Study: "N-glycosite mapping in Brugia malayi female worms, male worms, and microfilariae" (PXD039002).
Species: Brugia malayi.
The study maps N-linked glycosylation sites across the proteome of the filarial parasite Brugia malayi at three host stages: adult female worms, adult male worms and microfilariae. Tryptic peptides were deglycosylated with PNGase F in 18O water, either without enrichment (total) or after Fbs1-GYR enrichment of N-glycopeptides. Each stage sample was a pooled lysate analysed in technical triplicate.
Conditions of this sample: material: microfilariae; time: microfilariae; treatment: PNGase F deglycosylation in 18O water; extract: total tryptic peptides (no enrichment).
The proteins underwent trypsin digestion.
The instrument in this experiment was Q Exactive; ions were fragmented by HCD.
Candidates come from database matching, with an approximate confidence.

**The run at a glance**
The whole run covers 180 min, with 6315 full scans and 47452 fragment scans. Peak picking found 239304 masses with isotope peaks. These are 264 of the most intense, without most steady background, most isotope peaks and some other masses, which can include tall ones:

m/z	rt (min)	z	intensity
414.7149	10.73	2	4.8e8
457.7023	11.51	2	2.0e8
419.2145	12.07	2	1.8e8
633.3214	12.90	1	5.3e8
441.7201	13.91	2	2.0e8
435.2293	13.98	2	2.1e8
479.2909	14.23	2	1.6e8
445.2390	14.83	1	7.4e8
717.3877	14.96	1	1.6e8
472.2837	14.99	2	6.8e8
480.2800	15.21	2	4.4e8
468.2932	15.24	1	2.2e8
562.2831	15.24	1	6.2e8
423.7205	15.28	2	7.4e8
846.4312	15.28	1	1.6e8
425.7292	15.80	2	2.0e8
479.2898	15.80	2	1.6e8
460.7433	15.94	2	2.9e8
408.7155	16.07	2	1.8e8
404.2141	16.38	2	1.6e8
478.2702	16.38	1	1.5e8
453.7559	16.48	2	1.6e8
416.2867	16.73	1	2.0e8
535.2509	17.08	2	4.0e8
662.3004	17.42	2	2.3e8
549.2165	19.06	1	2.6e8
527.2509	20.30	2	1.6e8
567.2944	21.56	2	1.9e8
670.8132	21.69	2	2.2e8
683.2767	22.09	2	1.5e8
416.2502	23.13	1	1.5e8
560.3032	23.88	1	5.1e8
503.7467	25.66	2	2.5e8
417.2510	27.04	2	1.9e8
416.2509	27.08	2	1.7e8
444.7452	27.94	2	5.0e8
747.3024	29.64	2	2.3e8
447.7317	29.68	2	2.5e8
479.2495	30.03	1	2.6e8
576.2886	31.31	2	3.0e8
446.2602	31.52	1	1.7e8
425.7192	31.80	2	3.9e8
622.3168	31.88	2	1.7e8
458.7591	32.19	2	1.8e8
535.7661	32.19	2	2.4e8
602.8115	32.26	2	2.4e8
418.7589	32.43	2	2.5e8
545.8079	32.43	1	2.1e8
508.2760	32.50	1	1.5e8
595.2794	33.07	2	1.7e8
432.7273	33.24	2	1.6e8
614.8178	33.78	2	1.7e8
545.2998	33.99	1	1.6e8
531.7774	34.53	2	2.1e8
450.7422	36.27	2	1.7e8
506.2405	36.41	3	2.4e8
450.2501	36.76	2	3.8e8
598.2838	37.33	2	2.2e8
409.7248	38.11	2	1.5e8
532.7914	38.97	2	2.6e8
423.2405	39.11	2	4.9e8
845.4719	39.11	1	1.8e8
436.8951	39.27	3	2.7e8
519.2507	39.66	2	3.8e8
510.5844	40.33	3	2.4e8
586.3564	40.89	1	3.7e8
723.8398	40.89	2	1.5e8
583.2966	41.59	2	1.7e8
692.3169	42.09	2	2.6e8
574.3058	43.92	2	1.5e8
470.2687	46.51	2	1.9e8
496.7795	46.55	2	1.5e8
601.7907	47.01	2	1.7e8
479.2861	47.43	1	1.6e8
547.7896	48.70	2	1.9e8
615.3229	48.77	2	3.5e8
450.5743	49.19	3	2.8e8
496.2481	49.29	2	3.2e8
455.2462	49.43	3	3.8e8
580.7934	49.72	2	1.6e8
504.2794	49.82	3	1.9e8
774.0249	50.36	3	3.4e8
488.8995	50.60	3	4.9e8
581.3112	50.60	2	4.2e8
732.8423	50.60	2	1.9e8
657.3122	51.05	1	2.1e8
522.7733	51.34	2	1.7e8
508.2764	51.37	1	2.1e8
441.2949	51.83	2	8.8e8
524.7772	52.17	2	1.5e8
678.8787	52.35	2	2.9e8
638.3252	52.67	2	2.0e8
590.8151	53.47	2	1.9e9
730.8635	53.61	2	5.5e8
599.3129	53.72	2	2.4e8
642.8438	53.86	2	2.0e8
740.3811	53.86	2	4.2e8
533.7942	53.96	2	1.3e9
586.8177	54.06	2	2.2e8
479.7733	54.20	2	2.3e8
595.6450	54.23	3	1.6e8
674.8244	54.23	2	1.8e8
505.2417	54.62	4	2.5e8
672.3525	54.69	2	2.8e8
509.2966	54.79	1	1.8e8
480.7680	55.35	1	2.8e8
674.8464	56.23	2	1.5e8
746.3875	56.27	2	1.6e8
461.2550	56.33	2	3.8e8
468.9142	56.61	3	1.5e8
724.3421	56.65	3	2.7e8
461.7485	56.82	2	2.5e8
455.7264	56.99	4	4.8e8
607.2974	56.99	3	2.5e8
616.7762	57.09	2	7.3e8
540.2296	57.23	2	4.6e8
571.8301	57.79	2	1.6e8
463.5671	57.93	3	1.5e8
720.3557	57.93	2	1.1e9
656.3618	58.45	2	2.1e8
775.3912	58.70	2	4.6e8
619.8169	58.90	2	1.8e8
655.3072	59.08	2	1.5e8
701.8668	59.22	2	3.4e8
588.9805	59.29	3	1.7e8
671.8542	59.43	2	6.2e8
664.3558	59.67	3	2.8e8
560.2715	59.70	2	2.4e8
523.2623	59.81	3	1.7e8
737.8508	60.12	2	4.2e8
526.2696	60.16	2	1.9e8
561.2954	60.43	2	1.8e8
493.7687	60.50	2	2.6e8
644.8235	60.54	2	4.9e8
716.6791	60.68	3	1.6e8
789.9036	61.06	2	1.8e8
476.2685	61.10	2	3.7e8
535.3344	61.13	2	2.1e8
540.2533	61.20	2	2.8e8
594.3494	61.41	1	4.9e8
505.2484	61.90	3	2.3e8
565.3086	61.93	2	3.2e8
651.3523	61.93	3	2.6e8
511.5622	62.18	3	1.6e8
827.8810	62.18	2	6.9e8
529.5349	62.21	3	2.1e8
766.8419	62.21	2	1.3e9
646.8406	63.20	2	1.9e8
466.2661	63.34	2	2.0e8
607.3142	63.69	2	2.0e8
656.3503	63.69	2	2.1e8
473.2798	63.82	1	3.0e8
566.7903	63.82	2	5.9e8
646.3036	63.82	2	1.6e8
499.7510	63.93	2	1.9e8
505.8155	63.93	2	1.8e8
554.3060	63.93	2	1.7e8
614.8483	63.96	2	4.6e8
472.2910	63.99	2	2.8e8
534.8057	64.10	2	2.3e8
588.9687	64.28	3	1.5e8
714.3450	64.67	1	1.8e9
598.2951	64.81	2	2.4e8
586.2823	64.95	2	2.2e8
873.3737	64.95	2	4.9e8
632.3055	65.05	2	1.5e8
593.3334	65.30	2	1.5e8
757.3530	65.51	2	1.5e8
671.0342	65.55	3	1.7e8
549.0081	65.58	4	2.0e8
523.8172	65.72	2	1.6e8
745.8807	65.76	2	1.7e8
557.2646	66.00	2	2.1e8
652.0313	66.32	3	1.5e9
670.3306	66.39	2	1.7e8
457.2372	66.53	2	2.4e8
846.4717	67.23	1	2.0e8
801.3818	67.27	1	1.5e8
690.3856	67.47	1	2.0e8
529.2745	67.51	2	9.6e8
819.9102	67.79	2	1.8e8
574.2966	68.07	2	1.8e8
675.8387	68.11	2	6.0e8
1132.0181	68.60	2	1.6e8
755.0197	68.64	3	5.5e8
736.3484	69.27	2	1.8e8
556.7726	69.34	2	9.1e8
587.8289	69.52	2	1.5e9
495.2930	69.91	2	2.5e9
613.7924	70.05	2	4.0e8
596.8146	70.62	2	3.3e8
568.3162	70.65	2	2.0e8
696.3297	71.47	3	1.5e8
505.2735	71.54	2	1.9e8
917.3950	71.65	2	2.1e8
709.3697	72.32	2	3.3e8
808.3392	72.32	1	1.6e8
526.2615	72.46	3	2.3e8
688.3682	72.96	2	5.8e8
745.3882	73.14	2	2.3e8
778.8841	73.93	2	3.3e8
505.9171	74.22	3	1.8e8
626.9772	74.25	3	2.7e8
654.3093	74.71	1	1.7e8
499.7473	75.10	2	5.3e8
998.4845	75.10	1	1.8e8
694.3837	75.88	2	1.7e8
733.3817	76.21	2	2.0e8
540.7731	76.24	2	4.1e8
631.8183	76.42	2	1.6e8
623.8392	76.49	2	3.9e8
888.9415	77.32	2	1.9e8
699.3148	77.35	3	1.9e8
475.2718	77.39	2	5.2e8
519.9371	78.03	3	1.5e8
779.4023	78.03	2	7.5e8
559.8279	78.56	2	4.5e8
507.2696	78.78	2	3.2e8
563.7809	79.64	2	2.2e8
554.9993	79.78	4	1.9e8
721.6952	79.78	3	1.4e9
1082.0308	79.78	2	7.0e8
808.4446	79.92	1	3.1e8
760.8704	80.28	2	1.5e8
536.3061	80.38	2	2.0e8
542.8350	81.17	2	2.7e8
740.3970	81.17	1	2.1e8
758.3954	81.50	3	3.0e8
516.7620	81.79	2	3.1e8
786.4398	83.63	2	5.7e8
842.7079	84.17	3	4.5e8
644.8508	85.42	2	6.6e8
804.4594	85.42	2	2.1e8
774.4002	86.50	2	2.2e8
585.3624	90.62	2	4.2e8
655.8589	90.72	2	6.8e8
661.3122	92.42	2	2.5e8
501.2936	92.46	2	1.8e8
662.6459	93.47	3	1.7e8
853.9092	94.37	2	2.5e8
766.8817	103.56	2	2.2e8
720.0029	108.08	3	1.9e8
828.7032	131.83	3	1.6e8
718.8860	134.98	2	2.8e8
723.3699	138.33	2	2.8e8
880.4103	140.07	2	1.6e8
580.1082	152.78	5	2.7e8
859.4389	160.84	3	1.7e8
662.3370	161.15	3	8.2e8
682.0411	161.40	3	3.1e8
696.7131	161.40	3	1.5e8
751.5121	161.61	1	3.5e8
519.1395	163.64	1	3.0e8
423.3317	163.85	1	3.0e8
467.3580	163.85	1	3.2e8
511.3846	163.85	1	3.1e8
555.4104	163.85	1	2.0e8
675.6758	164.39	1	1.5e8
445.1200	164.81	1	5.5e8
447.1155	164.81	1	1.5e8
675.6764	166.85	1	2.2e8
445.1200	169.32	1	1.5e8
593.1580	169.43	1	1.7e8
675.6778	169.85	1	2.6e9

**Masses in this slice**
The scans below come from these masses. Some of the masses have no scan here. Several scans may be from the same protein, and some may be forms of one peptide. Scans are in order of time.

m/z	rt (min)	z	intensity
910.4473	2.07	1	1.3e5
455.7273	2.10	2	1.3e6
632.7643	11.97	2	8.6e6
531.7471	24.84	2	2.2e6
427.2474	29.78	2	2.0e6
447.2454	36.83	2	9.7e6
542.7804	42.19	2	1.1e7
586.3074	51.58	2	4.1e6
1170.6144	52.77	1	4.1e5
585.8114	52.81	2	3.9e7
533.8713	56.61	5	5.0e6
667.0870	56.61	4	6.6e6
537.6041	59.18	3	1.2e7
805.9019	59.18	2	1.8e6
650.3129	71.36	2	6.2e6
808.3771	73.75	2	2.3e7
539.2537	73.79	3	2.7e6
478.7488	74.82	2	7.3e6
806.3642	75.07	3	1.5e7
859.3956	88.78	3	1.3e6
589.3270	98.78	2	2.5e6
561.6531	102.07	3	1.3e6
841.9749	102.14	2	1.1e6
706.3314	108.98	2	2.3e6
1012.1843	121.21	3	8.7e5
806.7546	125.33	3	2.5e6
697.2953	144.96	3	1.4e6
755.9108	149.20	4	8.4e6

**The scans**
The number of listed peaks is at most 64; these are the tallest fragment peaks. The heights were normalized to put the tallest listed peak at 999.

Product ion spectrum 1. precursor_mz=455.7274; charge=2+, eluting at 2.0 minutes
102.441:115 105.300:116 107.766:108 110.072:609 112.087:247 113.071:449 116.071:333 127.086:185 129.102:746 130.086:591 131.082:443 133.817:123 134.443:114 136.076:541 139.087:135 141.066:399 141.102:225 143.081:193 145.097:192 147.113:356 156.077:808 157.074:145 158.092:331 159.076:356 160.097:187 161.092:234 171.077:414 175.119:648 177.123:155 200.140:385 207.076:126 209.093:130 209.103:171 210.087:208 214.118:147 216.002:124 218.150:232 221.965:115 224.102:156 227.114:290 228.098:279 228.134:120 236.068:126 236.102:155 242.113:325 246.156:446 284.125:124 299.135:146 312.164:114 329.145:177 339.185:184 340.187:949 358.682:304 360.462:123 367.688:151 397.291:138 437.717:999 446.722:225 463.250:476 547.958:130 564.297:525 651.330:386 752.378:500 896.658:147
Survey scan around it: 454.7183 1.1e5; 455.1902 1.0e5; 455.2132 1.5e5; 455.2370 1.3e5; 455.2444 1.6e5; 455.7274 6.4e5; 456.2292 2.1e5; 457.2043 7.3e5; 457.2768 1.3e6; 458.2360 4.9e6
Peak labels:
y(1): 147.11
y(2): 218.15
y(5): 463.25
y(6): 564.30
y(7): 651.33
y(8): 752.38
b(2): 159.08
y(1)-H2O: 129.10
y(1)-NH3: 130.09
y(2)-H2O: 200.14
y(8)-H2O++: 367.69
b(2)-H2O: 141.07
b(3)-H2O: 242.11
b(4)-H2O: 329.15
a(2): 131.08
prec-H2O++: 446.72
Suggested sequence: GTTSTGSTAK [very strong, 98%]
Source protein: Bm12995 (Bm11999, A0A1P6BJC9)

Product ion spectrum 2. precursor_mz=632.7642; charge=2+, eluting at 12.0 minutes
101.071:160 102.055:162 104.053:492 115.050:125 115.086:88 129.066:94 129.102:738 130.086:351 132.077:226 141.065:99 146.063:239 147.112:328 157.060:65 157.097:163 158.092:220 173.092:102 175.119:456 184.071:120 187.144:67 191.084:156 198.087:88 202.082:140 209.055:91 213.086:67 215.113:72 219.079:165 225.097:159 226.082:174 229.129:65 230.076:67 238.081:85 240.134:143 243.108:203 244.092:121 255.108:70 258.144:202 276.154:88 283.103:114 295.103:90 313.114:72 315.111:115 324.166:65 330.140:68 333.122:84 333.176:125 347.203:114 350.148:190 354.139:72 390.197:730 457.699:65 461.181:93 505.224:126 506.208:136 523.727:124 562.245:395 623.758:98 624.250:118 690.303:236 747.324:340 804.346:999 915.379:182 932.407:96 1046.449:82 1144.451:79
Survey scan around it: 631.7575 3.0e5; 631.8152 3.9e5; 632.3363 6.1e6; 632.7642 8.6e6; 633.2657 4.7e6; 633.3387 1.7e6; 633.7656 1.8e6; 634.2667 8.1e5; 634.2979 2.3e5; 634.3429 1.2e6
Peak labels:
y(1): 147.11
y(2): 276.15
y(3): 333.18
y(4): 390.20
y(5): 505.22
y(6): 562.25
y(8): 690.30
y(9): 747.32
y(10): 804.35
y(11): 932.41
y(12): 1046.45
y(12)++: 523.73
b(2): 219.08
b(3): 333.12
b(4): 461.18
y(1)-H2O: 129.10
y(1)-NH3: 130.09
y(2)-H2O: 258.14
y(11)-NH3: 915.38
y(11)-H2O++: 457.70
b(3)-H2O: 315.11
a(2): 191.08
prec-H2O++: 623.76
prec-NH3++: 624.25
internal GG: 115.05
internal GA: 129.07
internal SN-H2O: 184.07
internal SN: 202.08
internal NQ-CO: 215.11
internal GDG: 230.08
internal NQ: 243.11
internal AGD: 244.09
internal SNQ: 330.14
imm Q: 101.07
imm E: 102.06
imm M: 104.05
Suggested sequence: MSNQGGGAGDGGEK [very strong, 99%]
Source protein: Bm3093, isoform a; Bm3093, isoform c (Bm3093, A0A1I9G6C5)

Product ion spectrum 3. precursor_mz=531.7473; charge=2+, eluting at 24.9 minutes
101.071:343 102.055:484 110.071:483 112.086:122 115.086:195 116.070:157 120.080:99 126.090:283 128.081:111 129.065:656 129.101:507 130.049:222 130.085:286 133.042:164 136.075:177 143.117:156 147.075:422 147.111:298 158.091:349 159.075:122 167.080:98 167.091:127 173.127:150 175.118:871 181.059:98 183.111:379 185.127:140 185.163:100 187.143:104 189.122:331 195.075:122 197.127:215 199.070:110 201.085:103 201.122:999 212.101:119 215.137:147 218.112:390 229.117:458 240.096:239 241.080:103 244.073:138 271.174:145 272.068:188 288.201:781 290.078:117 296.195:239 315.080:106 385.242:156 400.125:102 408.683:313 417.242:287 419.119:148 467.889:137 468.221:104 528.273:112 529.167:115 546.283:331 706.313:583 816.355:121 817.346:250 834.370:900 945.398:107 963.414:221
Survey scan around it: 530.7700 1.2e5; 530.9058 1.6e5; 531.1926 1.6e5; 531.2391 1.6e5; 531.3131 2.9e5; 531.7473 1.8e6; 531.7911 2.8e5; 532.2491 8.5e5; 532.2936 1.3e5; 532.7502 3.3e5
Peak labels:
y(1): 175.12
y(2): 288.20
y(3): 417.24
y(4): 546.28
y(5): 706.31
y(6): 834.37
y(7): 963.41
b(2): 229.12
y(1)-NH3: 158.09
y(2)-NH3: 271.17
y(4)-H2O: 528.27
y(6)-H2O: 816.36
y(6)-NH3: 817.35
y(6)-H2O++: 408.68
y(7)-H2O: 945.40
a(2): 201.12
internal C[Carbamidomethyl]E-H2O: 272.07
internal C[Carbamidomethyl]E: 290.08
internal C[Carbamidomethyl]EE: 419.12
imm Q: 101.07
imm E: 102.06
imm R-NH3: 112.09
imm C(cam): 133.04
Suggested sequence: VEQC[Carbamidomethyl]EELR [very strong, 99%]
Source protein: Bm3968, isoform b (Bm3968, A0A158PZD5)

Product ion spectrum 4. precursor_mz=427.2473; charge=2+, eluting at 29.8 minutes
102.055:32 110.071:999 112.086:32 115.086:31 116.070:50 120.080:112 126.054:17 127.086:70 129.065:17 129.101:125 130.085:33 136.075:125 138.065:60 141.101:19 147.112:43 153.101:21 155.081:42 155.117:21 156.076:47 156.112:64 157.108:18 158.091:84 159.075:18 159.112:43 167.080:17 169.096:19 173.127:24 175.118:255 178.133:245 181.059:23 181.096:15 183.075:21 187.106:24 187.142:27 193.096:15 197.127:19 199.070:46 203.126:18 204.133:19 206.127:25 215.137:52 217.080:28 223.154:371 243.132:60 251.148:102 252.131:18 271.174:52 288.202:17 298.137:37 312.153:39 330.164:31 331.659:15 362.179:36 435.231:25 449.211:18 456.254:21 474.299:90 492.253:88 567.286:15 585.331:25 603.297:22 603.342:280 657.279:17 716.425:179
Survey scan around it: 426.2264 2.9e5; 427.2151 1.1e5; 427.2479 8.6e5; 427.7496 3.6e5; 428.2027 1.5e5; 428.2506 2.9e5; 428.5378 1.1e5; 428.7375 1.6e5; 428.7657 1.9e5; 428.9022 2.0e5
Peak labels:
y(1): 175.12
y(2): 288.20
y(4): 474.30
y(5): 603.34
y(6): 716.43
b(2): 251.15
y(1)-H2O: 157.11
y(1)-NH3: 158.09
y(2)-NH3: 271.17
y(5)-H2O: 585.33
b(3)-H2O: 362.18
b(4)-H2O: 449.21
a(2): 223.15
internal SV-CO: 159.11
internal SV-H2O: 169.10
internal SV: 187.11
internal ES-H2O: 199.07
internal IE-CO: 215.14
internal ES: 217.08
internal IE: 243.13
internal IES-H2O: 312.15
internal IES: 330.16
imm E: 102.06
imm H: 110.07
imm R-NH3: 112.09
Suggested sequence: HIESVLR [strong, 90%]
Source protein: Eukaryotic translation initiation factor 2 subunit 2 (Bma-iftb-1, A0A0K0JG92)

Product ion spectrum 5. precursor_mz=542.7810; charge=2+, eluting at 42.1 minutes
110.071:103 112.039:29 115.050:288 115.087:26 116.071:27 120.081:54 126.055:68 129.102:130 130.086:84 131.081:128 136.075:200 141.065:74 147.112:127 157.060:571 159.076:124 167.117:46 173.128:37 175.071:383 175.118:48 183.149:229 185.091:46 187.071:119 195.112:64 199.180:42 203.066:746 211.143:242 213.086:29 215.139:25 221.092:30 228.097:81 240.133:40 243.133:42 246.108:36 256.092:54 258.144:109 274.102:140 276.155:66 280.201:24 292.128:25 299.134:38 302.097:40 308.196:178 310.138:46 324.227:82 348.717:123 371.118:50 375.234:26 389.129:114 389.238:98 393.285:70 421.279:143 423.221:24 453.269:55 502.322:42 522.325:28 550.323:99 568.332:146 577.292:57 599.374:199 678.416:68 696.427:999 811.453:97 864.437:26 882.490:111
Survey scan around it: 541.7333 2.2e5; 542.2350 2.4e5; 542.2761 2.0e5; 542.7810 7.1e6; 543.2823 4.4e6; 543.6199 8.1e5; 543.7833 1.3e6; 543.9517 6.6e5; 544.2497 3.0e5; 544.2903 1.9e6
Peak labels:
y(1): 147.11
y(2): 276.16
y(3): 389.24
y(4): 502.32
y(5): 599.37
y(6): 696.43
y(6)++: 348.72
y(7): 811.45
y(8): 882.49
b(2): 203.07
b(3): 274.10
b(4): 389.13
y(1)-H2O: 129.10
y(1)-NH3: 130.09
y(2)-H2O: 258.14
y(6)-H2O: 678.42
b(3)-H2O: 256.09
b(4)-H2O: 371.12
a(2): 175.07
a(3): 246.11
internal DA-CO: 159.08
internal PP-CO: 167.12
internal PL-CO: 183.15
internal DP-CO: 185.09
internal DA: 187.07
internal PP: 195.11
internal PL: 211.14
internal DP: 213.09
internal LE-CO: 215.14
internal LE: 243.13
internal DAD: 302.10
internal PPL: 308.20
internal DPP: 310.14
internal PLL: 324.23
internal PPLL: 421.28
internal DPPL: 423.22
internal PLLE: 453.27
internal PPLLE: 550.32
Suggested sequence: SDADPPLLEK [very strong, 99%]
Source protein: Clc-like protein (Bm12399, A0A4E9FPL3)

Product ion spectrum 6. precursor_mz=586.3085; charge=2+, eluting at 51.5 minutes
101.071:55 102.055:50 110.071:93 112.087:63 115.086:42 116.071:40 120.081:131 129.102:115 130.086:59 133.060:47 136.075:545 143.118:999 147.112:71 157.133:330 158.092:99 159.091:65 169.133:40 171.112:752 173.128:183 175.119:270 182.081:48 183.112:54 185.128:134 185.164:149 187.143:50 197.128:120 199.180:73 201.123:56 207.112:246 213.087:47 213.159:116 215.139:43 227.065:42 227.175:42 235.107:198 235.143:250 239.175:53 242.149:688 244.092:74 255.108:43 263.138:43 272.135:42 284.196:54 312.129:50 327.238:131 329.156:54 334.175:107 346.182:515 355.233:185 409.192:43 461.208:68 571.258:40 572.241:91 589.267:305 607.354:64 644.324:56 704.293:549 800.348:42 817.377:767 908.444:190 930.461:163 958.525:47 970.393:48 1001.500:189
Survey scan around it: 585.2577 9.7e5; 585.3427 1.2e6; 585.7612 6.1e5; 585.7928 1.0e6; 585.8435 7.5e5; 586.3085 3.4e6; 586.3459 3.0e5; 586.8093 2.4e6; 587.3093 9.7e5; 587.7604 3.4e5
Peak labels:
y(1): 175.12
y(3): 346.18
y(4): 461.21
y(5): 589.27
y(6): 704.29
y(7): 817.38
y(7)++: 409.19
y(8): 930.46
y(9): 1001.50
b(2): 171.11
b(3): 242.15
b(4): 355.23
y(1)-NH3: 158.09
y(2)-NH3: 272.14
y(3)-NH3: 329.16
y(5)-H2O: 571.26
y(5)-NH3: 572.24
y(7)-NH3: 800.35
a(2): 143.12
a(4): 327.24
internal IA-CO: 157.13
internal IA: 185.13
internal IL-CO: 199.18
internal IL: 227.18
internal DQ: 244.09
imm Q: 101.07
imm R-NH3: 112.09
Suggested sequence: GIAILDQDGNR [very strong, 99%]
Source protein: Coatomer subunit zeta (bma-copz-1, A0A0H5S845)

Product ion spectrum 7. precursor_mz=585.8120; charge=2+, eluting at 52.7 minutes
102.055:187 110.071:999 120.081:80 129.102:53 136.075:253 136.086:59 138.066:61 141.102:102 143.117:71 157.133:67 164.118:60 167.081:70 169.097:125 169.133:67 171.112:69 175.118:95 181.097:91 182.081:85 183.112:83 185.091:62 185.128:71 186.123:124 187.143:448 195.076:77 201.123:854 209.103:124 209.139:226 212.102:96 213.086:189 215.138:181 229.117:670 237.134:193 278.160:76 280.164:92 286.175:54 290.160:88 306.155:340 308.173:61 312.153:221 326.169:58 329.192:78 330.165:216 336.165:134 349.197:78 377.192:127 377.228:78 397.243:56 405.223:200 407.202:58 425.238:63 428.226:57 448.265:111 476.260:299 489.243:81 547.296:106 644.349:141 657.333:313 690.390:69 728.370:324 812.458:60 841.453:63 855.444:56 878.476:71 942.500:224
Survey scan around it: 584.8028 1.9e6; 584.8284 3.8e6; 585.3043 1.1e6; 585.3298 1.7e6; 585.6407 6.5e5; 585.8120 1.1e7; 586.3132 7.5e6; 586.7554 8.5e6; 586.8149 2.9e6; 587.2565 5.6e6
Peak labels:
y(1): 182.08
y(4): 489.24
y(6): 657.33
y(7): 728.37
y(8): 841.45
y(9): 942.50
b(2): 229.12
b(3): 330.17
b(3)-H2O: 312.15
b(4)-H2O: 425.24
a(2): 201.12
internal AP-CO: 141.10
internal VA-CO: 143.12
internal IA-CO: 157.13
internal AP: 169.10
internal VA: 171.11
internal IA: 185.13
internal TI-CO: 187.14
internal AH: 209.10
internal HV-CO: 209.14
internal TI: 215.14
internal HV: 237.13
internal TIA: 286.18
internal PAH: 306.16
internal APAH: 377.19
internal PAHV: 405.22
internal PAHVA: 476.26
imm E: 102.06
imm H: 110.07
imm Y: 136.08
Suggested sequence: VETIAPAHVAY [very strong, 99%]
Source protein: Bm3093, isoform a; Bm3093, isoform c (Bm3093, A0A1I9G6C5)

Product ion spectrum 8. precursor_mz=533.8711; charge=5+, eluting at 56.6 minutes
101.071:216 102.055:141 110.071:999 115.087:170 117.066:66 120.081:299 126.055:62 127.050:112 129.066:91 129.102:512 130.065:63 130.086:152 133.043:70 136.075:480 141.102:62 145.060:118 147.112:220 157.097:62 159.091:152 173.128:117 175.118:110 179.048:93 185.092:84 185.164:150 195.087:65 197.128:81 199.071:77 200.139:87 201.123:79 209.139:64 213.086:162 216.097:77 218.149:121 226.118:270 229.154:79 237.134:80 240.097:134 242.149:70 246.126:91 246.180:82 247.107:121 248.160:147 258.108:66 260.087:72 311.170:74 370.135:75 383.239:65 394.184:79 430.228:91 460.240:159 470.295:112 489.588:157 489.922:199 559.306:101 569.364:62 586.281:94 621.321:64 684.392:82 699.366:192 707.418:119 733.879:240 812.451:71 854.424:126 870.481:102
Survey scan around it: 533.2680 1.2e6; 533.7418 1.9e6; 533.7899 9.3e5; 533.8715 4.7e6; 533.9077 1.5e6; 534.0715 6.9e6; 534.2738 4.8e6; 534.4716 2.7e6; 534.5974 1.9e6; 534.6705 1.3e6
Peak labels:
y(1): 147.11
y(2): 246.18
y(3): 383.24
y(7): 707.42
y(8): 870.48
y(11)++: 621.32
y(13)++: 733.88
y(13)+++: 489.59
b(2): 200.14
b(5): 586.28
b(6): 699.37
b(7): 812.45
y(1)-H2O: 129.10
y(1)-NH3: 130.09
y(2)-NH3: 229.15
b(3)-H2O: 311.17
internal SGD: 260.09
imm Q: 101.07
imm E: 102.06
imm H: 110.07
imm Y: 136.08
y(13)+++ 13C: 489.92
Suggested sequence: AKEQELLQSGDPQYAHYGGPLHVK [strong, 90%]
Source protein: Bm3093, isoform a; Bm3093, isoform c (Bm3093, A0A1I9G6C5)

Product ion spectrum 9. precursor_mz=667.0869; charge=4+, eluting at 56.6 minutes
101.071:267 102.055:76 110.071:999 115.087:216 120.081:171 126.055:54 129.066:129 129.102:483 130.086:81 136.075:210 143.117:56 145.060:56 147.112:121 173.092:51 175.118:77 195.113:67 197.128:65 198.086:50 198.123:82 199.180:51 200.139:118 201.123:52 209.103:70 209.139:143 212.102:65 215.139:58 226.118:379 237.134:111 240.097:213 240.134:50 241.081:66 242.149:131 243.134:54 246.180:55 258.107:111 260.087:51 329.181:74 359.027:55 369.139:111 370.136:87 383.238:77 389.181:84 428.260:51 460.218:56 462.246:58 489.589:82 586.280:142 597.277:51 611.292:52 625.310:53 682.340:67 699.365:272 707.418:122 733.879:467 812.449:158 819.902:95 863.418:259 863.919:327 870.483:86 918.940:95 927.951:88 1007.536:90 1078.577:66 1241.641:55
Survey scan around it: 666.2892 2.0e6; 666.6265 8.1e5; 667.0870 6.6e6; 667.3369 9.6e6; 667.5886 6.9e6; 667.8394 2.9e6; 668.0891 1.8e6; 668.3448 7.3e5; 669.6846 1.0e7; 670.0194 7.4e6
Same neutral mass as scan 8, at another charge and at about the same time. The peaks in common include that scan's b(7), y(1), y(2), y(3), y(7), y(8), y(13)++ and y(13)+++.
Peak labels:
y(1): 147.11
y(2): 246.18
y(3): 383.24
y(7): 707.42
y(8): 870.48
y(9): 1007.54
y(10): 1078.58
y(11): 1241.64
y(13)++: 733.88
y(13)+++: 489.59
y(15)++: 819.90
y(16)++: 863.42
b(2): 200.14
b(3): 329.18
b(5): 586.28
b(6): 699.37
b(7): 812.45
y(1)-H2O: 129.10
y(1)-NH3: 130.09
y(17)-NH3++: 918.94
b(6)-NH3: 682.34
b(8)-NH3++: 462.25
internal SG: 145.06
internal PQ-CO: 198.12
internal AH: 209.10
internal HV-CO: 209.14
internal GGP: 212.10
internal EL-CO: 215.14
internal PQ: 226.12
internal HV: 237.13
internal EQ-H2O: 240.10
internal LQ: 242.15
internal EL: 243.13
internal EQ: 258.11
internal SGD: 260.09
internal PQY: 389.18
internal PQYA: 460.22
internal PQYAH: 597.28
imm Q: 101.07
imm E: 102.06
imm H: 110.07
imm Y: 136.08
y(16)++ 13C: 863.92
Suggested sequence: AKEQELLQSGDPQYAHYGGPLHVK [very strong, 99%]
Source protein: Bm3093, isoform a; Bm3093, isoform c (Bm3093, A0A1I9G6C5)

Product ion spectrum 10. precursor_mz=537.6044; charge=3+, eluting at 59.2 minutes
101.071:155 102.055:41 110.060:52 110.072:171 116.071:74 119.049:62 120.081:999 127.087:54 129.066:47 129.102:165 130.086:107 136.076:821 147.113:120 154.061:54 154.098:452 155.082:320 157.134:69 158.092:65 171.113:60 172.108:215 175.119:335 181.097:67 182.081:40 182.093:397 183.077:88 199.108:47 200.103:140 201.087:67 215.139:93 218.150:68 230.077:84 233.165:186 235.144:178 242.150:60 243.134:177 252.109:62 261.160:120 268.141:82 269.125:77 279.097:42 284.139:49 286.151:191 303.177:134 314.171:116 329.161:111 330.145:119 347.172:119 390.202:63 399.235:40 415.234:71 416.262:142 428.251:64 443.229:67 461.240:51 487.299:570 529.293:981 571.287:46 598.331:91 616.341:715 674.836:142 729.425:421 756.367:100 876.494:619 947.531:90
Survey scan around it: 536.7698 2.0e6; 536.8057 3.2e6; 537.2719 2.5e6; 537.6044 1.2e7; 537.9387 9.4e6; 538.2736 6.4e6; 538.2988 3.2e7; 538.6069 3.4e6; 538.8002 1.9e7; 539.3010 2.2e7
Peak labels:
y(1): 147.11
y(2): 218.15
y(11)++: 674.84
y(12)++: 756.37
y(1)-H2O: 129.10
y(1)-NH3: 130.09
a(2): 235.14
imm Q: 101.07
imm H: 110.07
imm F: 120.08
imm Y: 136.08
Suggested sequence: VYDNVNHFYQLAK [strong, 90%]
Source protein: Bm3968, isoform b (Bm3968, A0A158PZD5)

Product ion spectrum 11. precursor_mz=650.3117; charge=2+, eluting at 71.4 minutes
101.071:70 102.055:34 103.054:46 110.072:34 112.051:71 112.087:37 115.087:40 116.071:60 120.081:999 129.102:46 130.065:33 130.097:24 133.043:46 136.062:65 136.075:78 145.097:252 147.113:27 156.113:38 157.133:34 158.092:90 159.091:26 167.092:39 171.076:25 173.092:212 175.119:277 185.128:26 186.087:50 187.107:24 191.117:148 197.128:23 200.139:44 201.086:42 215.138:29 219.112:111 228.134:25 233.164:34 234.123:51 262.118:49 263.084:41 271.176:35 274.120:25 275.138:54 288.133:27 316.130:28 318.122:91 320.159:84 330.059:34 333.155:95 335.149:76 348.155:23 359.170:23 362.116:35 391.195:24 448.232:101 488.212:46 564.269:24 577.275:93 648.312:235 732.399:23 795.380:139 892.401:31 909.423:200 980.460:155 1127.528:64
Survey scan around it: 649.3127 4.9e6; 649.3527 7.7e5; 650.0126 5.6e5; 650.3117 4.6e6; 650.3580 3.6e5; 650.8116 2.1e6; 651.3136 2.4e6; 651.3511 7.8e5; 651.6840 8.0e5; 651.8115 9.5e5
Peak labels:
y(1): 175.12
y(2): 335.15
y(3): 448.23
y(4): 577.28
y(5): 648.31
y(6): 795.38
y(7): 909.42
y(8): 980.46
y(9): 1127.53
y(9)++: 564.27
b(2): 173.09
b(3): 320.16
b(4): 391.20
y(1)-NH3: 158.09
y(2)-NH3: 318.12
y(7)-NH3: 892.40
b(5)-NH3: 488.21
a(2): 145.10
internal AN: 186.09
internal AF-CO: 191.12
internal AE: 201.09
internal AF: 219.11
internal NF-CO: 234.12
internal NF: 262.12
internal IC[Carbamidomethyl]: 274.12
internal FAN: 333.16
internal FAE: 348.16
imm E: 102.06
imm R-NH3: 112.09
imm F: 120.08
imm C(cam): 133.04
Suggested sequence: TAFANFAEIC[Carbamidomethyl]R [very strong, 99%]
Source protein: Eukaryotic translation initiation factor 2 subunit 2 (Bma-iftb-1, A0A0K0JG92)

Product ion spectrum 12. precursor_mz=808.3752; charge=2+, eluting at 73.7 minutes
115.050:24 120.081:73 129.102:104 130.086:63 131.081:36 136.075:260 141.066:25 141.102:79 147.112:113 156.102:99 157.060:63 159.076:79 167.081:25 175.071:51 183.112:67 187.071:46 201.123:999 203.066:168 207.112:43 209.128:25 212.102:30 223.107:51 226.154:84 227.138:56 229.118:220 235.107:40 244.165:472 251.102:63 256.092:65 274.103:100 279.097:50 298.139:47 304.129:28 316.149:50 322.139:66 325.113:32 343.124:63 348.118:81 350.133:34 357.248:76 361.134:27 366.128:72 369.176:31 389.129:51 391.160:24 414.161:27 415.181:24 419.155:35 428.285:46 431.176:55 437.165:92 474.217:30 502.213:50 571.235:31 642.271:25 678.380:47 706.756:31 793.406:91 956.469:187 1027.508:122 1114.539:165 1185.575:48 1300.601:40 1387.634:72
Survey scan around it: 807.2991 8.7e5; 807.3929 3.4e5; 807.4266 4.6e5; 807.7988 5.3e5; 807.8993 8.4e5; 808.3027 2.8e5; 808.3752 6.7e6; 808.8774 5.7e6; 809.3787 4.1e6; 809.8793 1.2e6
Peak labels:
y(1): 147.11
y(2): 244.17
y(3): 357.25
y(4): 428.29
y(6): 678.38
y(7): 793.41
y(8): 956.47
y(9): 1027.51
y(10): 1114.54
y(11): 1185.58
y(12): 1300.60
y(13): 1387.63
b(2): 229.12
b(3): 316.15
b(4): 431.18
b(5): 502.21
y(1)-H2O: 129.10
y(1)-NH3: 130.09
y(2)-H2O: 226.15
y(2)-NH3: 227.14
b(3)-H2O: 298.14
b(6)-H2O: 571.24
b(7)-H2O: 642.27
a(2): 201.12
a(5): 474.22
internal AS-CO: 131.08
internal AS-H2O: 141.07
internal AS: 159.08
internal SD-CO: 175.07
internal DA: 187.07
internal SD: 203.07
internal AY-CO: 207.11
internal SY-CO: 223.11
internal AY: 235.11
internal SY: 251.10
internal SDA-H2O: 256.09
internal SDA: 274.10
internal YD: 279.10
internal SAY-H2O: 304.13
internal SAY: 322.14
internal YDS-H2O: 348.12
internal AYD: 350.13
internal SDAS: 361.13
internal YDS: 366.13
internal SAYD: 437.17
imm Y: 136.08
Suggested sequence: DISDASAYDSYALPK [very strong, 99%]
Source protein: 40S ribosomal protein S26 (bma-rps-26, A0A0I9N7T2)

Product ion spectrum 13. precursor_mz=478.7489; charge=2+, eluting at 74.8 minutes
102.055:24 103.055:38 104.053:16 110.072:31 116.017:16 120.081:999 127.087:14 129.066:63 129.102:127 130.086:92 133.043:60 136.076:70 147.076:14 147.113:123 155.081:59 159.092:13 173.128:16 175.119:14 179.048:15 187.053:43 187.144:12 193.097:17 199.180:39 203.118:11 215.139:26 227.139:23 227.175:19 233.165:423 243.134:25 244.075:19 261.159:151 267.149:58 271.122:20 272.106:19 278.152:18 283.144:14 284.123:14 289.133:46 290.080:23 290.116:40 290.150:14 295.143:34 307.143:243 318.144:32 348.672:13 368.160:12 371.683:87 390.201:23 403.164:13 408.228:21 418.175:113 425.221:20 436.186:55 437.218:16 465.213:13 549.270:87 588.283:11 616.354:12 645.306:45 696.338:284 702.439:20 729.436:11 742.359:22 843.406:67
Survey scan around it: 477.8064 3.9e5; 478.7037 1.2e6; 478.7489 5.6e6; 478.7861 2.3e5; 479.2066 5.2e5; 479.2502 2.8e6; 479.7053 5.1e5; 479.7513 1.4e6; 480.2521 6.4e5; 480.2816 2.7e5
Peak labels:
y(1): 147.11
y(2): 307.14
y(3): 436.19
y(4): 549.27
y(5): 696.34
y(5)++: 348.67
y(6): 843.41
b(2): 261.16
b(3): 408.23
y(1)-H2O: 129.10
y(1)-NH3: 130.09
y(2)-H2O: 289.13
y(2)-NH3: 290.12
y(3)-H2O: 418.18
a(2): 233.17
internal LE-CO: 215.14
internal LE: 243.13
internal FF-CO: 267.15
internal EC[Carbamidomethyl]: 290.08
internal FF: 295.14
internal FLE: 390.20
internal LEC[Carbamidomethyl]: 403.16
imm E: 102.06
imm F: 120.08
imm C(cam): 133.04
Suggested sequence: LFFLEC[Carbamidomethyl]K [very strong, 99%]
Source protein: Eukaryotic translation initiation factor 2 subunit 2 (Bma-iftb-1, A0A0K0JG92)

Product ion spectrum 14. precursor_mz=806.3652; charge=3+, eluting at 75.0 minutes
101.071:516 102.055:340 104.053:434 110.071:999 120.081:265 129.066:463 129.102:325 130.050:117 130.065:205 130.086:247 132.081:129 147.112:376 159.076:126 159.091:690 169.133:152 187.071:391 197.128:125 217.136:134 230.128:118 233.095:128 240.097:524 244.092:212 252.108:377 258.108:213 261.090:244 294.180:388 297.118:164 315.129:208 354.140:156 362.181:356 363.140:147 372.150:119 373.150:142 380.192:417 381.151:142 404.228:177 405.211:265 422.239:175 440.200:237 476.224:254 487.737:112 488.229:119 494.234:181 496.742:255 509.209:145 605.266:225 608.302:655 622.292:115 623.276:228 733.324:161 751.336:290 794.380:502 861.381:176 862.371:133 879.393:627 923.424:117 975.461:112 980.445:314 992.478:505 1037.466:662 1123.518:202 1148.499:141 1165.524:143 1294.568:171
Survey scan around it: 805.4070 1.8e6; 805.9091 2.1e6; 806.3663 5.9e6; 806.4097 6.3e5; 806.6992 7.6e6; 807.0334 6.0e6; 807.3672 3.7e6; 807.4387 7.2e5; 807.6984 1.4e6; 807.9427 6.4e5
Peak labels:
y(1): 147.11
y(2): 294.18
y(3): 422.24
y(5): 608.30
y(6): 794.38
y(7): 923.42
y(8): 980.45
y(9): 1037.47
y(10): 1165.52
y(11): 1294.57
b(3): 380.19
b(4): 494.23
b(5): 623.28
b(6): 751.34
b(7): 879.39
b(7)++: 440.20
b(8): 992.48
b(8)++: 496.74
b(9): 1123.52
y(1)-H2O: 129.10
y(1)-NH3: 130.09
y(3)-H2O: 404.23
y(3)-NH3: 405.21
y(10)-NH3: 1148.50
b(3)-H2O: 362.18
b(4)-H2O: 476.22
b(5)-H2O: 605.27
b(6)-H2O: 733.32
b(7)-H2O: 861.38
b(7)-NH3: 862.37
b(8)-H2O++: 487.74
b(8)-NH3++: 488.23
a(1): 102.06
internal GE-CO: 159.08
internal GE: 187.07
internal ME-CO: 233.10
internal EQ-H2O: 240.10
internal NE: 244.09
internal HN: 252.11
internal EQ: 258.11
internal ME: 261.09
internal EQG-H2O: 297.12
internal EQG: 315.13
internal NEQ-H2O: 354.14
internal HNE-H2O: 363.14
internal NEQ: 372.15
internal GEW: 373.15
internal HNE: 381.15
internal HNEQ: 509.21
imm Q: 101.07
imm M: 104.05
imm H: 110.07
imm F: 120.08
imm W: 159.09
Suggested sequence: EIHNEQQLMEQGGEWGEQFK [very strong, 99%]
Source protein: Bm3093, isoform a; Bm3093, isoform c (Bm3093, A0A1I9G6C5)

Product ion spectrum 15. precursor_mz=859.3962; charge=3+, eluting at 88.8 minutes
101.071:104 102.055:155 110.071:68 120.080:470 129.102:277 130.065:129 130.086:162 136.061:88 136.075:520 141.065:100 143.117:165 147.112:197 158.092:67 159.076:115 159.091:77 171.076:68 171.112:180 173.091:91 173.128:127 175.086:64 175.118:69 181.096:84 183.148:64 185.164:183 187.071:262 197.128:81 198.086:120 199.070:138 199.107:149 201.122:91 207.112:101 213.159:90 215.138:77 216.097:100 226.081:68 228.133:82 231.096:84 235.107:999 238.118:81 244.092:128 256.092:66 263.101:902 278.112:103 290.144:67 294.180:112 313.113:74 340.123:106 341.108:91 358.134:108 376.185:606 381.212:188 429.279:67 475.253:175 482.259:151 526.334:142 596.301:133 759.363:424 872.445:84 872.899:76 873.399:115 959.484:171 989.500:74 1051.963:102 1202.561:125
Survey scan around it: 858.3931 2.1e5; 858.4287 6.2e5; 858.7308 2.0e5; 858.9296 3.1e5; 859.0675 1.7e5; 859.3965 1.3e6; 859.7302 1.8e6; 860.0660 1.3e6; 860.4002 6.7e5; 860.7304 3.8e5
Peak labels:
y(1): 147.11
y(2): 294.18
y(3): 381.21
y(4): 482.26
y(5): 596.30
y(6): 759.36
y(7): 872.45
y(8): 959.48
y(11): 1202.56
y(17)++: 872.90
b(2): 263.10
b(3): 376.19
b(4): 475.25
y(1)-H2O: 129.10
y(1)-NH3: 130.09
y(5)-NH3++: 290.14
a(2): 235.11
internal TG-H2O: 141.07
internal TG: 159.08
internal PT-CO: 171.11
internal SI-CO: 173.13
internal PT-H2O: 181.10
internal IV-CO: 185.16
internal GE: 187.07
internal NT-H2O: 198.09
internal PT: 199.11
internal SI: 201.12
internal IV: 213.16
internal NT: 216.10
internal GEG-H2O: 226.08
internal VQ: 228.13
internal GEG: 244.09
internal YN: 278.11
internal QGGD: 358.13
imm Q: 101.07
imm E: 102.06
imm F: 120.08
imm Y: 136.08
y(17)++ 13C: 873.40
Suggested sequence: DFIVQGGDPTGTGEGGESIYNTSFK [very strong, 99%]
Source protein: Spliceosome-associated protein CWC27 homolog (bma-cyn-16, A0A0J9YAG3)

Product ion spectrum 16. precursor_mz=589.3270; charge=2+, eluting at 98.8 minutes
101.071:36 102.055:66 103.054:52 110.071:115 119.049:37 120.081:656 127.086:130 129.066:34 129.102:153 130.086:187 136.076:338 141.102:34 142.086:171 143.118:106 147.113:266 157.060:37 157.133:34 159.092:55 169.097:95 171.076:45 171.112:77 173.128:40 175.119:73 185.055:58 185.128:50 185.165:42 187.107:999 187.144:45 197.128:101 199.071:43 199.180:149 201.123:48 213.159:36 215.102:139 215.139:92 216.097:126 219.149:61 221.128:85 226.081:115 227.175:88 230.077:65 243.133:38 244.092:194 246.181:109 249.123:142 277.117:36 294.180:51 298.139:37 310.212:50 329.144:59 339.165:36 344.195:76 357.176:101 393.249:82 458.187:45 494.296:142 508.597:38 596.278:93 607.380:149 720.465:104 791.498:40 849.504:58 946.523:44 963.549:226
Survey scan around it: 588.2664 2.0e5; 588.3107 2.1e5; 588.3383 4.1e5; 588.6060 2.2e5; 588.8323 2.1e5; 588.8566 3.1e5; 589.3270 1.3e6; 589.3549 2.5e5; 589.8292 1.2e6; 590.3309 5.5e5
Peak labels:
y(1): 147.11
y(2): 246.18
y(3): 393.25
y(4): 494.30
y(5): 607.38
y(6): 720.47
y(7): 849.50
y(8): 963.55
b(2): 215.10
b(3): 329.14
b(4): 458.19
y(1)-H2O: 129.10
y(1)-NH3: 130.09
y(8)-NH3: 946.52
a(2): 187.11
internal LT-CO: 187.14
internal LT-H2O: 197.13
internal LL-CO: 199.18
internal LT: 215.14
internal NE-CO: 216.10
internal TF-CO: 221.13
internal NE-H2O: 226.08
internal LL: 227.18
internal EL: 243.13
internal NE: 244.09
internal TF: 249.12
internal NEL-H2O: 339.17
internal NEL: 357.18
imm E: 102.06
imm F: 120.08
Suggested sequence: DVNELLTFVK [very strong, 99%]
Source protein: Protein similar to CwfJ C-terminus 1 containing protein (Bm3412, A0A4E9FRX3)

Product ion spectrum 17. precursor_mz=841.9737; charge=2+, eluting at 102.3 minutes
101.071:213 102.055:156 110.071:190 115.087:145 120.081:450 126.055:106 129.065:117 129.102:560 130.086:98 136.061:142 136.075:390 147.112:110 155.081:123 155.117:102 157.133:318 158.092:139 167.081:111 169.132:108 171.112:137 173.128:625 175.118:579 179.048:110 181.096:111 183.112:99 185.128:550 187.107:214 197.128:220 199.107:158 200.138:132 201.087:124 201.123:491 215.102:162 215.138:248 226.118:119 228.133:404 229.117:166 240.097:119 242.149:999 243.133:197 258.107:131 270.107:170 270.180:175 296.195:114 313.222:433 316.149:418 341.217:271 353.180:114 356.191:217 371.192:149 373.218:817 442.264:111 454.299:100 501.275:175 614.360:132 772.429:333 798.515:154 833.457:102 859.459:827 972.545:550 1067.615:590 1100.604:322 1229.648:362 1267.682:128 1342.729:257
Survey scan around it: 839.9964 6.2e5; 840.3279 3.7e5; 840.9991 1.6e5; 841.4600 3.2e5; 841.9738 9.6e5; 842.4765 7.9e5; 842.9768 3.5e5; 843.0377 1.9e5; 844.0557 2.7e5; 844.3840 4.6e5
Peak labels:
y(1): 175.12
y(3): 373.22
y(4): 501.28
y(5): 614.36
y(7): 772.43
y(8): 859.46
y(9): 972.55
y(10): 1100.60
y(11): 1229.65
y(12): 1342.73
b(2): 185.13
b(3): 242.15
b(4): 341.22
b(5): 454.30
y(1)-NH3: 158.09
y(3)-NH3: 356.19
a(2): 157.13
a(4): 313.22
prec-NH3++: 833.46
internal AG: 129.07
internal PT-CO: 171.11
internal LS-CO: 173.13
internal PT-H2O: 181.10
internal LS-H2O: 183.11
internal TL-H2O: 197.13
internal PT: 199.11
internal LS: 201.12
internal TL: 215.14
internal QP: 226.12
internal AGV: 228.13
internal EQ-H2O: 240.10
internal LE: 243.13
internal EQ: 258.11
internal GVL: 270.18
internal LEQ-H2O: 353.18
internal LEQ: 371.19
imm Q: 101.07
imm E: 102.06
Suggested sequence: IAGVLEQLSGTLQPTR [very strong, 99%]
Source protein: Bm3093, isoform a; Bm3093, isoform c (Bm3093, A0A1I9G6C5)

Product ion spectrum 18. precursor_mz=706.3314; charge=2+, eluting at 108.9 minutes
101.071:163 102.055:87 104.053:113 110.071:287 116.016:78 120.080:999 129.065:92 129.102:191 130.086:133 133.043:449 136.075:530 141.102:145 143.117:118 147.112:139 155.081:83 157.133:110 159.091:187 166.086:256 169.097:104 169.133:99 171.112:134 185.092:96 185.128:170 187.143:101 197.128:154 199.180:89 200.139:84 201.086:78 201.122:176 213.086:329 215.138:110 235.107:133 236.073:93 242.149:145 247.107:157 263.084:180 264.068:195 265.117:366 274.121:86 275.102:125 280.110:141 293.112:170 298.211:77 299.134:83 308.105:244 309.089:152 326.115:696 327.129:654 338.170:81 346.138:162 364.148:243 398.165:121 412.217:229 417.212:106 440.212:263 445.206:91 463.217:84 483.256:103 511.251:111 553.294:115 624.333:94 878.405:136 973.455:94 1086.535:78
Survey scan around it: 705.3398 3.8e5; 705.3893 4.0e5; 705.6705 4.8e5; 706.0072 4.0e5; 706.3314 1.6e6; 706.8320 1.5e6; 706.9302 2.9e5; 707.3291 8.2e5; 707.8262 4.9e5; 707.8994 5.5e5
Peak labels:
y(1): 166.09
y(2): 326.12
y(7): 878.41
b(2): 293.11
b(3): 364.15
b(4): 463.22
b(9): 973.46
b(10): 1086.54
y(2)-H2O: 308.11
b(2)-H2O: 275.10
b(3)-H2O: 346.14
b(4)-H2O: 445.21
a(1): 102.06
a(2): 265.12
internal AVA: 242.15
internal PDN: 327.13
internal APDN: 398.17
internal PDNI: 440.21
internal PDNII: 553.29
imm F: 120.08
imm C(cam): 133.04
imm Y: 136.08
Suggested sequence: EYAVAPDNIIC[Carbamidomethyl]F [very strong, 99%]
Source protein: Bm3968, isoform b (Bm3968, A0A158PZD5)

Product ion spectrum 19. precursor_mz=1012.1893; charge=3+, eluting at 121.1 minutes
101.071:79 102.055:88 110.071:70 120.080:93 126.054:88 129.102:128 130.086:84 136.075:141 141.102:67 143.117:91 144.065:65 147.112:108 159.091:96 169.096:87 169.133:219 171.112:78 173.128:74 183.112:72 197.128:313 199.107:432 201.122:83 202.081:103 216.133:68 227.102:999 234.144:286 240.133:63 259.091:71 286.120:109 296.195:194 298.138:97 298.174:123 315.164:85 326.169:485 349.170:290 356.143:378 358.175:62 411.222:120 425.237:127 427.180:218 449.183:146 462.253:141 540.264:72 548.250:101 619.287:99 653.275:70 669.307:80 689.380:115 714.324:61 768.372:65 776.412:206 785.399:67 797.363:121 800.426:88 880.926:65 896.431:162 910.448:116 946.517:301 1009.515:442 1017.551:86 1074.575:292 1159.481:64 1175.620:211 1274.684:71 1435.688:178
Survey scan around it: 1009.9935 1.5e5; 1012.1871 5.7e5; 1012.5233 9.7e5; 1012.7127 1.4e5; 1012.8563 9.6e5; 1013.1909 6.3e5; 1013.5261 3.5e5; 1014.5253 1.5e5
Peak labels:
y(1): 147.11
y(2): 234.14
y(3): 349.17
y(4): 462.25
y(6): 689.38
y(7): 776.41
y(9): 946.52
y(10): 1017.55
y(11): 1074.58
y(12): 1175.62
y(13): 1274.68
y(16)++: 800.43
b(2): 197.13
b(3): 296.20
b(7): 768.37
b(8): 896.43
b(9): 1009.52
b(13): 1435.69
y(1)-H2O: 129.10
y(1)-NH3: 130.09
y(2)-H2O: 216.13
a(2): 169.13
internal EAP: 298.14
internal LSN: 315.16
internal PEV: 326.17
internal PEE: 356.14
internal PVVD: 411.22
internal PEVV: 425.24
internal PEEA: 427.18
internal PVVDE: 540.26
internal PEEAPE: 653.28
internal PVVDEE: 669.31
imm Q: 101.07
imm E: 102.06
Suggested sequence: VPVVDEEQLPEEAPEVVTGAGLSNLIDSK [very strong, 99%]
Source protein: Eukaryotic translation initiation factor 2 subunit 2 (Bma-iftb-1, A0A0K0JG92)

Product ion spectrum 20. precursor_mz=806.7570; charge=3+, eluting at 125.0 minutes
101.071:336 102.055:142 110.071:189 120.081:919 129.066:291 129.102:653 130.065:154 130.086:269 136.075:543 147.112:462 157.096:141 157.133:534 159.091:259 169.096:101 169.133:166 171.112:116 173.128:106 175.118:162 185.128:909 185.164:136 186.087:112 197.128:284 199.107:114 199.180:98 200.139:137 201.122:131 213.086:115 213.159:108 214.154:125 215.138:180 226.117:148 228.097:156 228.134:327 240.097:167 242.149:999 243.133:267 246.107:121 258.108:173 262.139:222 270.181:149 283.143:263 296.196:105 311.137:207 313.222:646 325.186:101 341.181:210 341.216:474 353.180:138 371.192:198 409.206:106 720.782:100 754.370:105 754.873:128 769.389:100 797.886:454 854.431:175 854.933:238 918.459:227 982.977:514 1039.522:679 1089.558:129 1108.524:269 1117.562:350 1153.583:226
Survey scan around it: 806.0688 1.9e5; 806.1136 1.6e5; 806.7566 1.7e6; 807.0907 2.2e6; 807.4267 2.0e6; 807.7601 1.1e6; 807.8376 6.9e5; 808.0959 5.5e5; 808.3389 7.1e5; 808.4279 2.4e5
Against scan 17, the neutral mass is about 735.32 Da heavier. Shared peaks include scan 17's b(2), b(3) and b(4). Shifted by that mass: scan 17's y(3) to 1108.52 (y(9) here).
Peak labels:
y(1): 147.11
y(2): 262.14
y(3): 409.21
y(9): 1108.52
y(13)++: 754.37
y(14)++: 797.89
y(15)++: 854.43
y(16)++: 918.46
y(17)++: 982.98
y(18)++: 1039.52
y(20)++: 1117.56
b(2): 185.13
b(3): 242.15
b(4): 341.22
y(1)-H2O: 129.10
y(1)-NH3: 130.09
a(2): 157.13
a(3): 214.15
a(4): 313.22
internal AG: 129.07
internal GV: 157.10
internal PT-CO: 171.11
internal LS-CO: 173.13
internal VL-CO: 185.16
internal TL-H2O: 197.13
internal PT: 199.11
internal LS: 201.12
internal VL: 213.16
internal TL: 215.14
internal QP: 226.12
internal SGT-H2O: 228.10
internal AGV: 228.13
internal EQ-H2O: 240.10
internal LE: 243.13
internal SGT: 246.11
internal EQ: 258.11
internal GVL: 270.18
internal LEQ-H2O: 353.18
internal LEQ: 371.19
imm Q: 101.07
imm E: 102.06
imm F: 120.08
y(13)++ 13C: 754.87
y(15)++ 13C: 854.93
Suggested sequence: IAGVLEQLSGTLQPTRDETFDK [very strong, 99%]
Source protein: Bm3093, isoform a; Bm3093, isoform c (Bm3093, A0A1I9G6C5)

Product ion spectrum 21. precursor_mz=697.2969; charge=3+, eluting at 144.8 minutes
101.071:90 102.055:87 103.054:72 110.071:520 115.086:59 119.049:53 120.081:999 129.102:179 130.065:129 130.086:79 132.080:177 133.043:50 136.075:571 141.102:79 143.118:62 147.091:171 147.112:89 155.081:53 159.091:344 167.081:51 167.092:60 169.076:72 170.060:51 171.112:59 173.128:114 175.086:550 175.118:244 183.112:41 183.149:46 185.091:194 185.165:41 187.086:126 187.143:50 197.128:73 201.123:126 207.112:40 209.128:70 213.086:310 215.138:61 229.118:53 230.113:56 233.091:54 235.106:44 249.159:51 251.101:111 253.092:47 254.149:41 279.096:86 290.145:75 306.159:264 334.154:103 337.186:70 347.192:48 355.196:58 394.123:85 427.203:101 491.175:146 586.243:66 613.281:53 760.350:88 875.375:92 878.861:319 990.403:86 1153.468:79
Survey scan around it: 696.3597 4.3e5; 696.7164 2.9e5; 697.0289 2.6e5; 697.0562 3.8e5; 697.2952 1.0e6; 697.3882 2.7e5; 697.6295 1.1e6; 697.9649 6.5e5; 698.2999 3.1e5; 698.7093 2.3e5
Peak labels:
y(1): 175.12
y(2): 290.15
y(3): 427.20
y(4): 613.28
y(5): 760.35
y(6): 875.38
y(7): 990.40
y(8): 1153.47
y(13)++: 878.86
y(13)+++: 586.24
b(2): 334.15
a(2): 306.16
internal PD-CO: 185.09
internal DL-CO: 201.12
internal PD: 213.09
internal DL: 229.12
internal DY-CO: 251.10
internal HD: 253.09
internal DY: 279.10
internal DYD: 394.12
internal PDYD: 491.18
imm H: 110.07
imm F: 120.08
imm Y: 136.08
imm W: 159.09
Suggested sequence: FWPDYDLYDDFWHDR [very strong, 98%]
Source protein: Bm5388, isoform a (Bm1_36960, A0A0K0JIQ0)

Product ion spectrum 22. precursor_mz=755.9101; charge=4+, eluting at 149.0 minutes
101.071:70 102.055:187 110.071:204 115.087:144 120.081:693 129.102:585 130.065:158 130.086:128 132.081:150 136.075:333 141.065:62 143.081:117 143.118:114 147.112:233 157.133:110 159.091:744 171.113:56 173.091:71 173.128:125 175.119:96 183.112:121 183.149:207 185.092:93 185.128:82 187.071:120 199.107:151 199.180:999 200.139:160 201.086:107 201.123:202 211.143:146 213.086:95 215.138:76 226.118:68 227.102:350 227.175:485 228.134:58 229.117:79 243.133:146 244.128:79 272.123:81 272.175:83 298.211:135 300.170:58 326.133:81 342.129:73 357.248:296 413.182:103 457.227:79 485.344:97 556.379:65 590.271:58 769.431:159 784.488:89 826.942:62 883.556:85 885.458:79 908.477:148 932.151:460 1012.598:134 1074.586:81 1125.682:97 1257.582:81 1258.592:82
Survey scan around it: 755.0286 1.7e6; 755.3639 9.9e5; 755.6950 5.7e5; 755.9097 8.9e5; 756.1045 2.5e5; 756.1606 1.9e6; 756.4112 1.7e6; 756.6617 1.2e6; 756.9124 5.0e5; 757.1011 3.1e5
Peak labels:
y(1): 147.11
y(3): 357.25
y(4): 485.34
y(5): 556.38
y(7): 784.49
y(8): 883.56
y(9): 1012.60
y(10): 1125.68
y(13)++: 769.43
y(14)++: 826.94
y(24)+++: 908.48
y(25)+++: 932.15
b(2): 227.18
b(3): 298.21
y(1)-H2O: 129.10
y(1)-NH3: 130.09
a(2): 199.18
internal AA-CO: 115.09
internal AA: 143.08
internal LA-CO: 157.13
internal AE-CO: 173.09
internal SI-CO: 173.13
internal SI-H2O: 183.11
internal PI-CO: 183.15
internal DP-CO: 185.09
internal LA: 185.13
internal AD: 187.07
internal PE-CO: 199.11
internal AK: 200.14
internal AE: 201.09
internal SI: 201.12
internal PI: 211.14
internal DP: 213.09
internal LE-CO: 215.14
internal PE: 227.10
internal ID: 229.12
internal LE: 243.13
internal DK: 244.13
internal AAE: 272.12
internal WL-CO: 272.18
internal WL: 300.17
internal DPE: 342.13
internal PEW: 413.18
internal LEVD: 457.23
imm E: 102.06
imm W: 159.09
Suggested sequence: LLAAEADKLENSIDPEWLEVDIAKPIK [strong, 90%]
Source protein: Bm3093, isoform a; Bm3093, isoform c (Bm3093, A0A1I9G6C5)

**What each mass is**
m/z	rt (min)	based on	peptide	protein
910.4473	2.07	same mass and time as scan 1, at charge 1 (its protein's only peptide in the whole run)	GTTSTGSTAK	Bm12995 (A0A1P6BJC9) (rests on one peptide)
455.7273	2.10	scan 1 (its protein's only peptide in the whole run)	GTTSTGSTAK	Bm12995 (A0A1P6BJC9) (rests on one peptide)
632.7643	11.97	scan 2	MSNQGGGAGDGGEK	Bm3093, isoform a; Bm3093, isoform c (A0A1I9G6C5)
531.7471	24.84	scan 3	VEQC[Carbamidomethyl]EELR	Bm3968, isoform b (A0A158PZD5)
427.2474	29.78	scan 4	HIESVLR	Bma-iftb-1
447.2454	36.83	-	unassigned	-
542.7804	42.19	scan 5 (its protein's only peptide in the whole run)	SDADPPLLEK	Clc-like protein (A0A4E9FPL3) (rests on one peptide)
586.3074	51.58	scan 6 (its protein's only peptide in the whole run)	GIAILDQDGNR	bma-copz-1 (rests on one peptide)
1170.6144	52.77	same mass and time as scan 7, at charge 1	VETIAPAHVAY	Bm3093, isoform a; Bm3093, isoform c (A0A1I9G6C5)
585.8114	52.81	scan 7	VETIAPAHVAY	Bm3093, isoform a; Bm3093, isoform c (A0A1I9G6C5)
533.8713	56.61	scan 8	AKEQELLQSGDPQYAHYGGPLHVK	Bm3093, isoform a; Bm3093, isoform c (A0A1I9G6C5)
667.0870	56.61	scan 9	AKEQELLQSGDPQYAHYGGPLHVK	Bm3093, isoform a; Bm3093, isoform c (A0A1I9G6C5)
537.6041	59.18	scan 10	VYDNVNHFYQLAK	Bm3968, isoform b (A0A158PZD5)
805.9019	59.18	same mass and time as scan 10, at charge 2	VYDNVNHFYQLAK	Bm3968, isoform b (A0A158PZD5)
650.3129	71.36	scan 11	TAFANFAEIC[Carbamidomethyl]R	Bma-iftb-1
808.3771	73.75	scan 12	DISDASAYDSYALPK	bma-rps-26
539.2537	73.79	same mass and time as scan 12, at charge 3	DISDASAYDSYALPK	bma-rps-26
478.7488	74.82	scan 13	LFFLEC[Carbamidomethyl]K	Bma-iftb-1
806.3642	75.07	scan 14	EIHNEQQLMEQGGEWGEQFK	Bm3093, isoform a; Bm3093, isoform c (A0A1I9G6C5)
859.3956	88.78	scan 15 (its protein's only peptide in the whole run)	DFIVQGGDPTGTGEGGESIYNTSFK	bma-cyn-16 (rests on one peptide)
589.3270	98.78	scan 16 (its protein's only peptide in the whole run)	DVNELLTFVK	Protein similar to CwfJ C-terminus 1 containing protein (A0A4E9FRX3) (rests on one peptide)
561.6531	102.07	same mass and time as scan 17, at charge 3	IAGVLEQLSGTLQPTR	Bm3093, isoform a; Bm3093, isoform c (A0A1I9G6C5)
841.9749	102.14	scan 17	IAGVLEQLSGTLQPTR	Bm3093, isoform a; Bm3093, isoform c (A0A1I9G6C5)
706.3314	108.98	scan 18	EYAVAPDNIIC[Carbamidomethyl]F	Bm3968, isoform b (A0A158PZD5)
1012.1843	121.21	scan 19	VPVVDEEQLPEEAPEVVTGAGLSNLIDSK	Bma-iftb-1
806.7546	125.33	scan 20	IAGVLEQLSGTLQPTRDETFDK	Bm3093, isoform a; Bm3093, isoform c (A0A1I9G6C5)
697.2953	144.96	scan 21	FWPDYDLYDDFWHDR	Bm5388, isoform a (A0A0K0JIQ0)
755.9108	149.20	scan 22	LLAAEADKLENSIDPEWLEVDIAKPIK	Bm3093, isoform a; Bm3093, isoform c (A0A1I9G6C5)

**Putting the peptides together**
- Scans 2, 7, 8, 9, 14, 17, 20 and 22: 7 peptides of Bm3093, isoform a; Bm3093, isoform c (Bm3093, A0A1I9G6C5). These scans cover residues 136-155, 160-186, 238-272 and 275-310 of its 375 residues.
- Scans 3, 10 and 18: 3 peptides of Bm3968, isoform b (Bm3968, A0A158PZD5). These scans cover residues 86-97, 118-130 and 197-204 of its 377 residues.
- Scans 4, 11, 13 and 19: 4 peptides of Eukaryotic translation initiation factor 2 subunit 2 (Bma-iftb-1, A0A0K0JG92). These scans cover residues 56-84, 133-143, 182-188 and 213-219 of its 254 residues.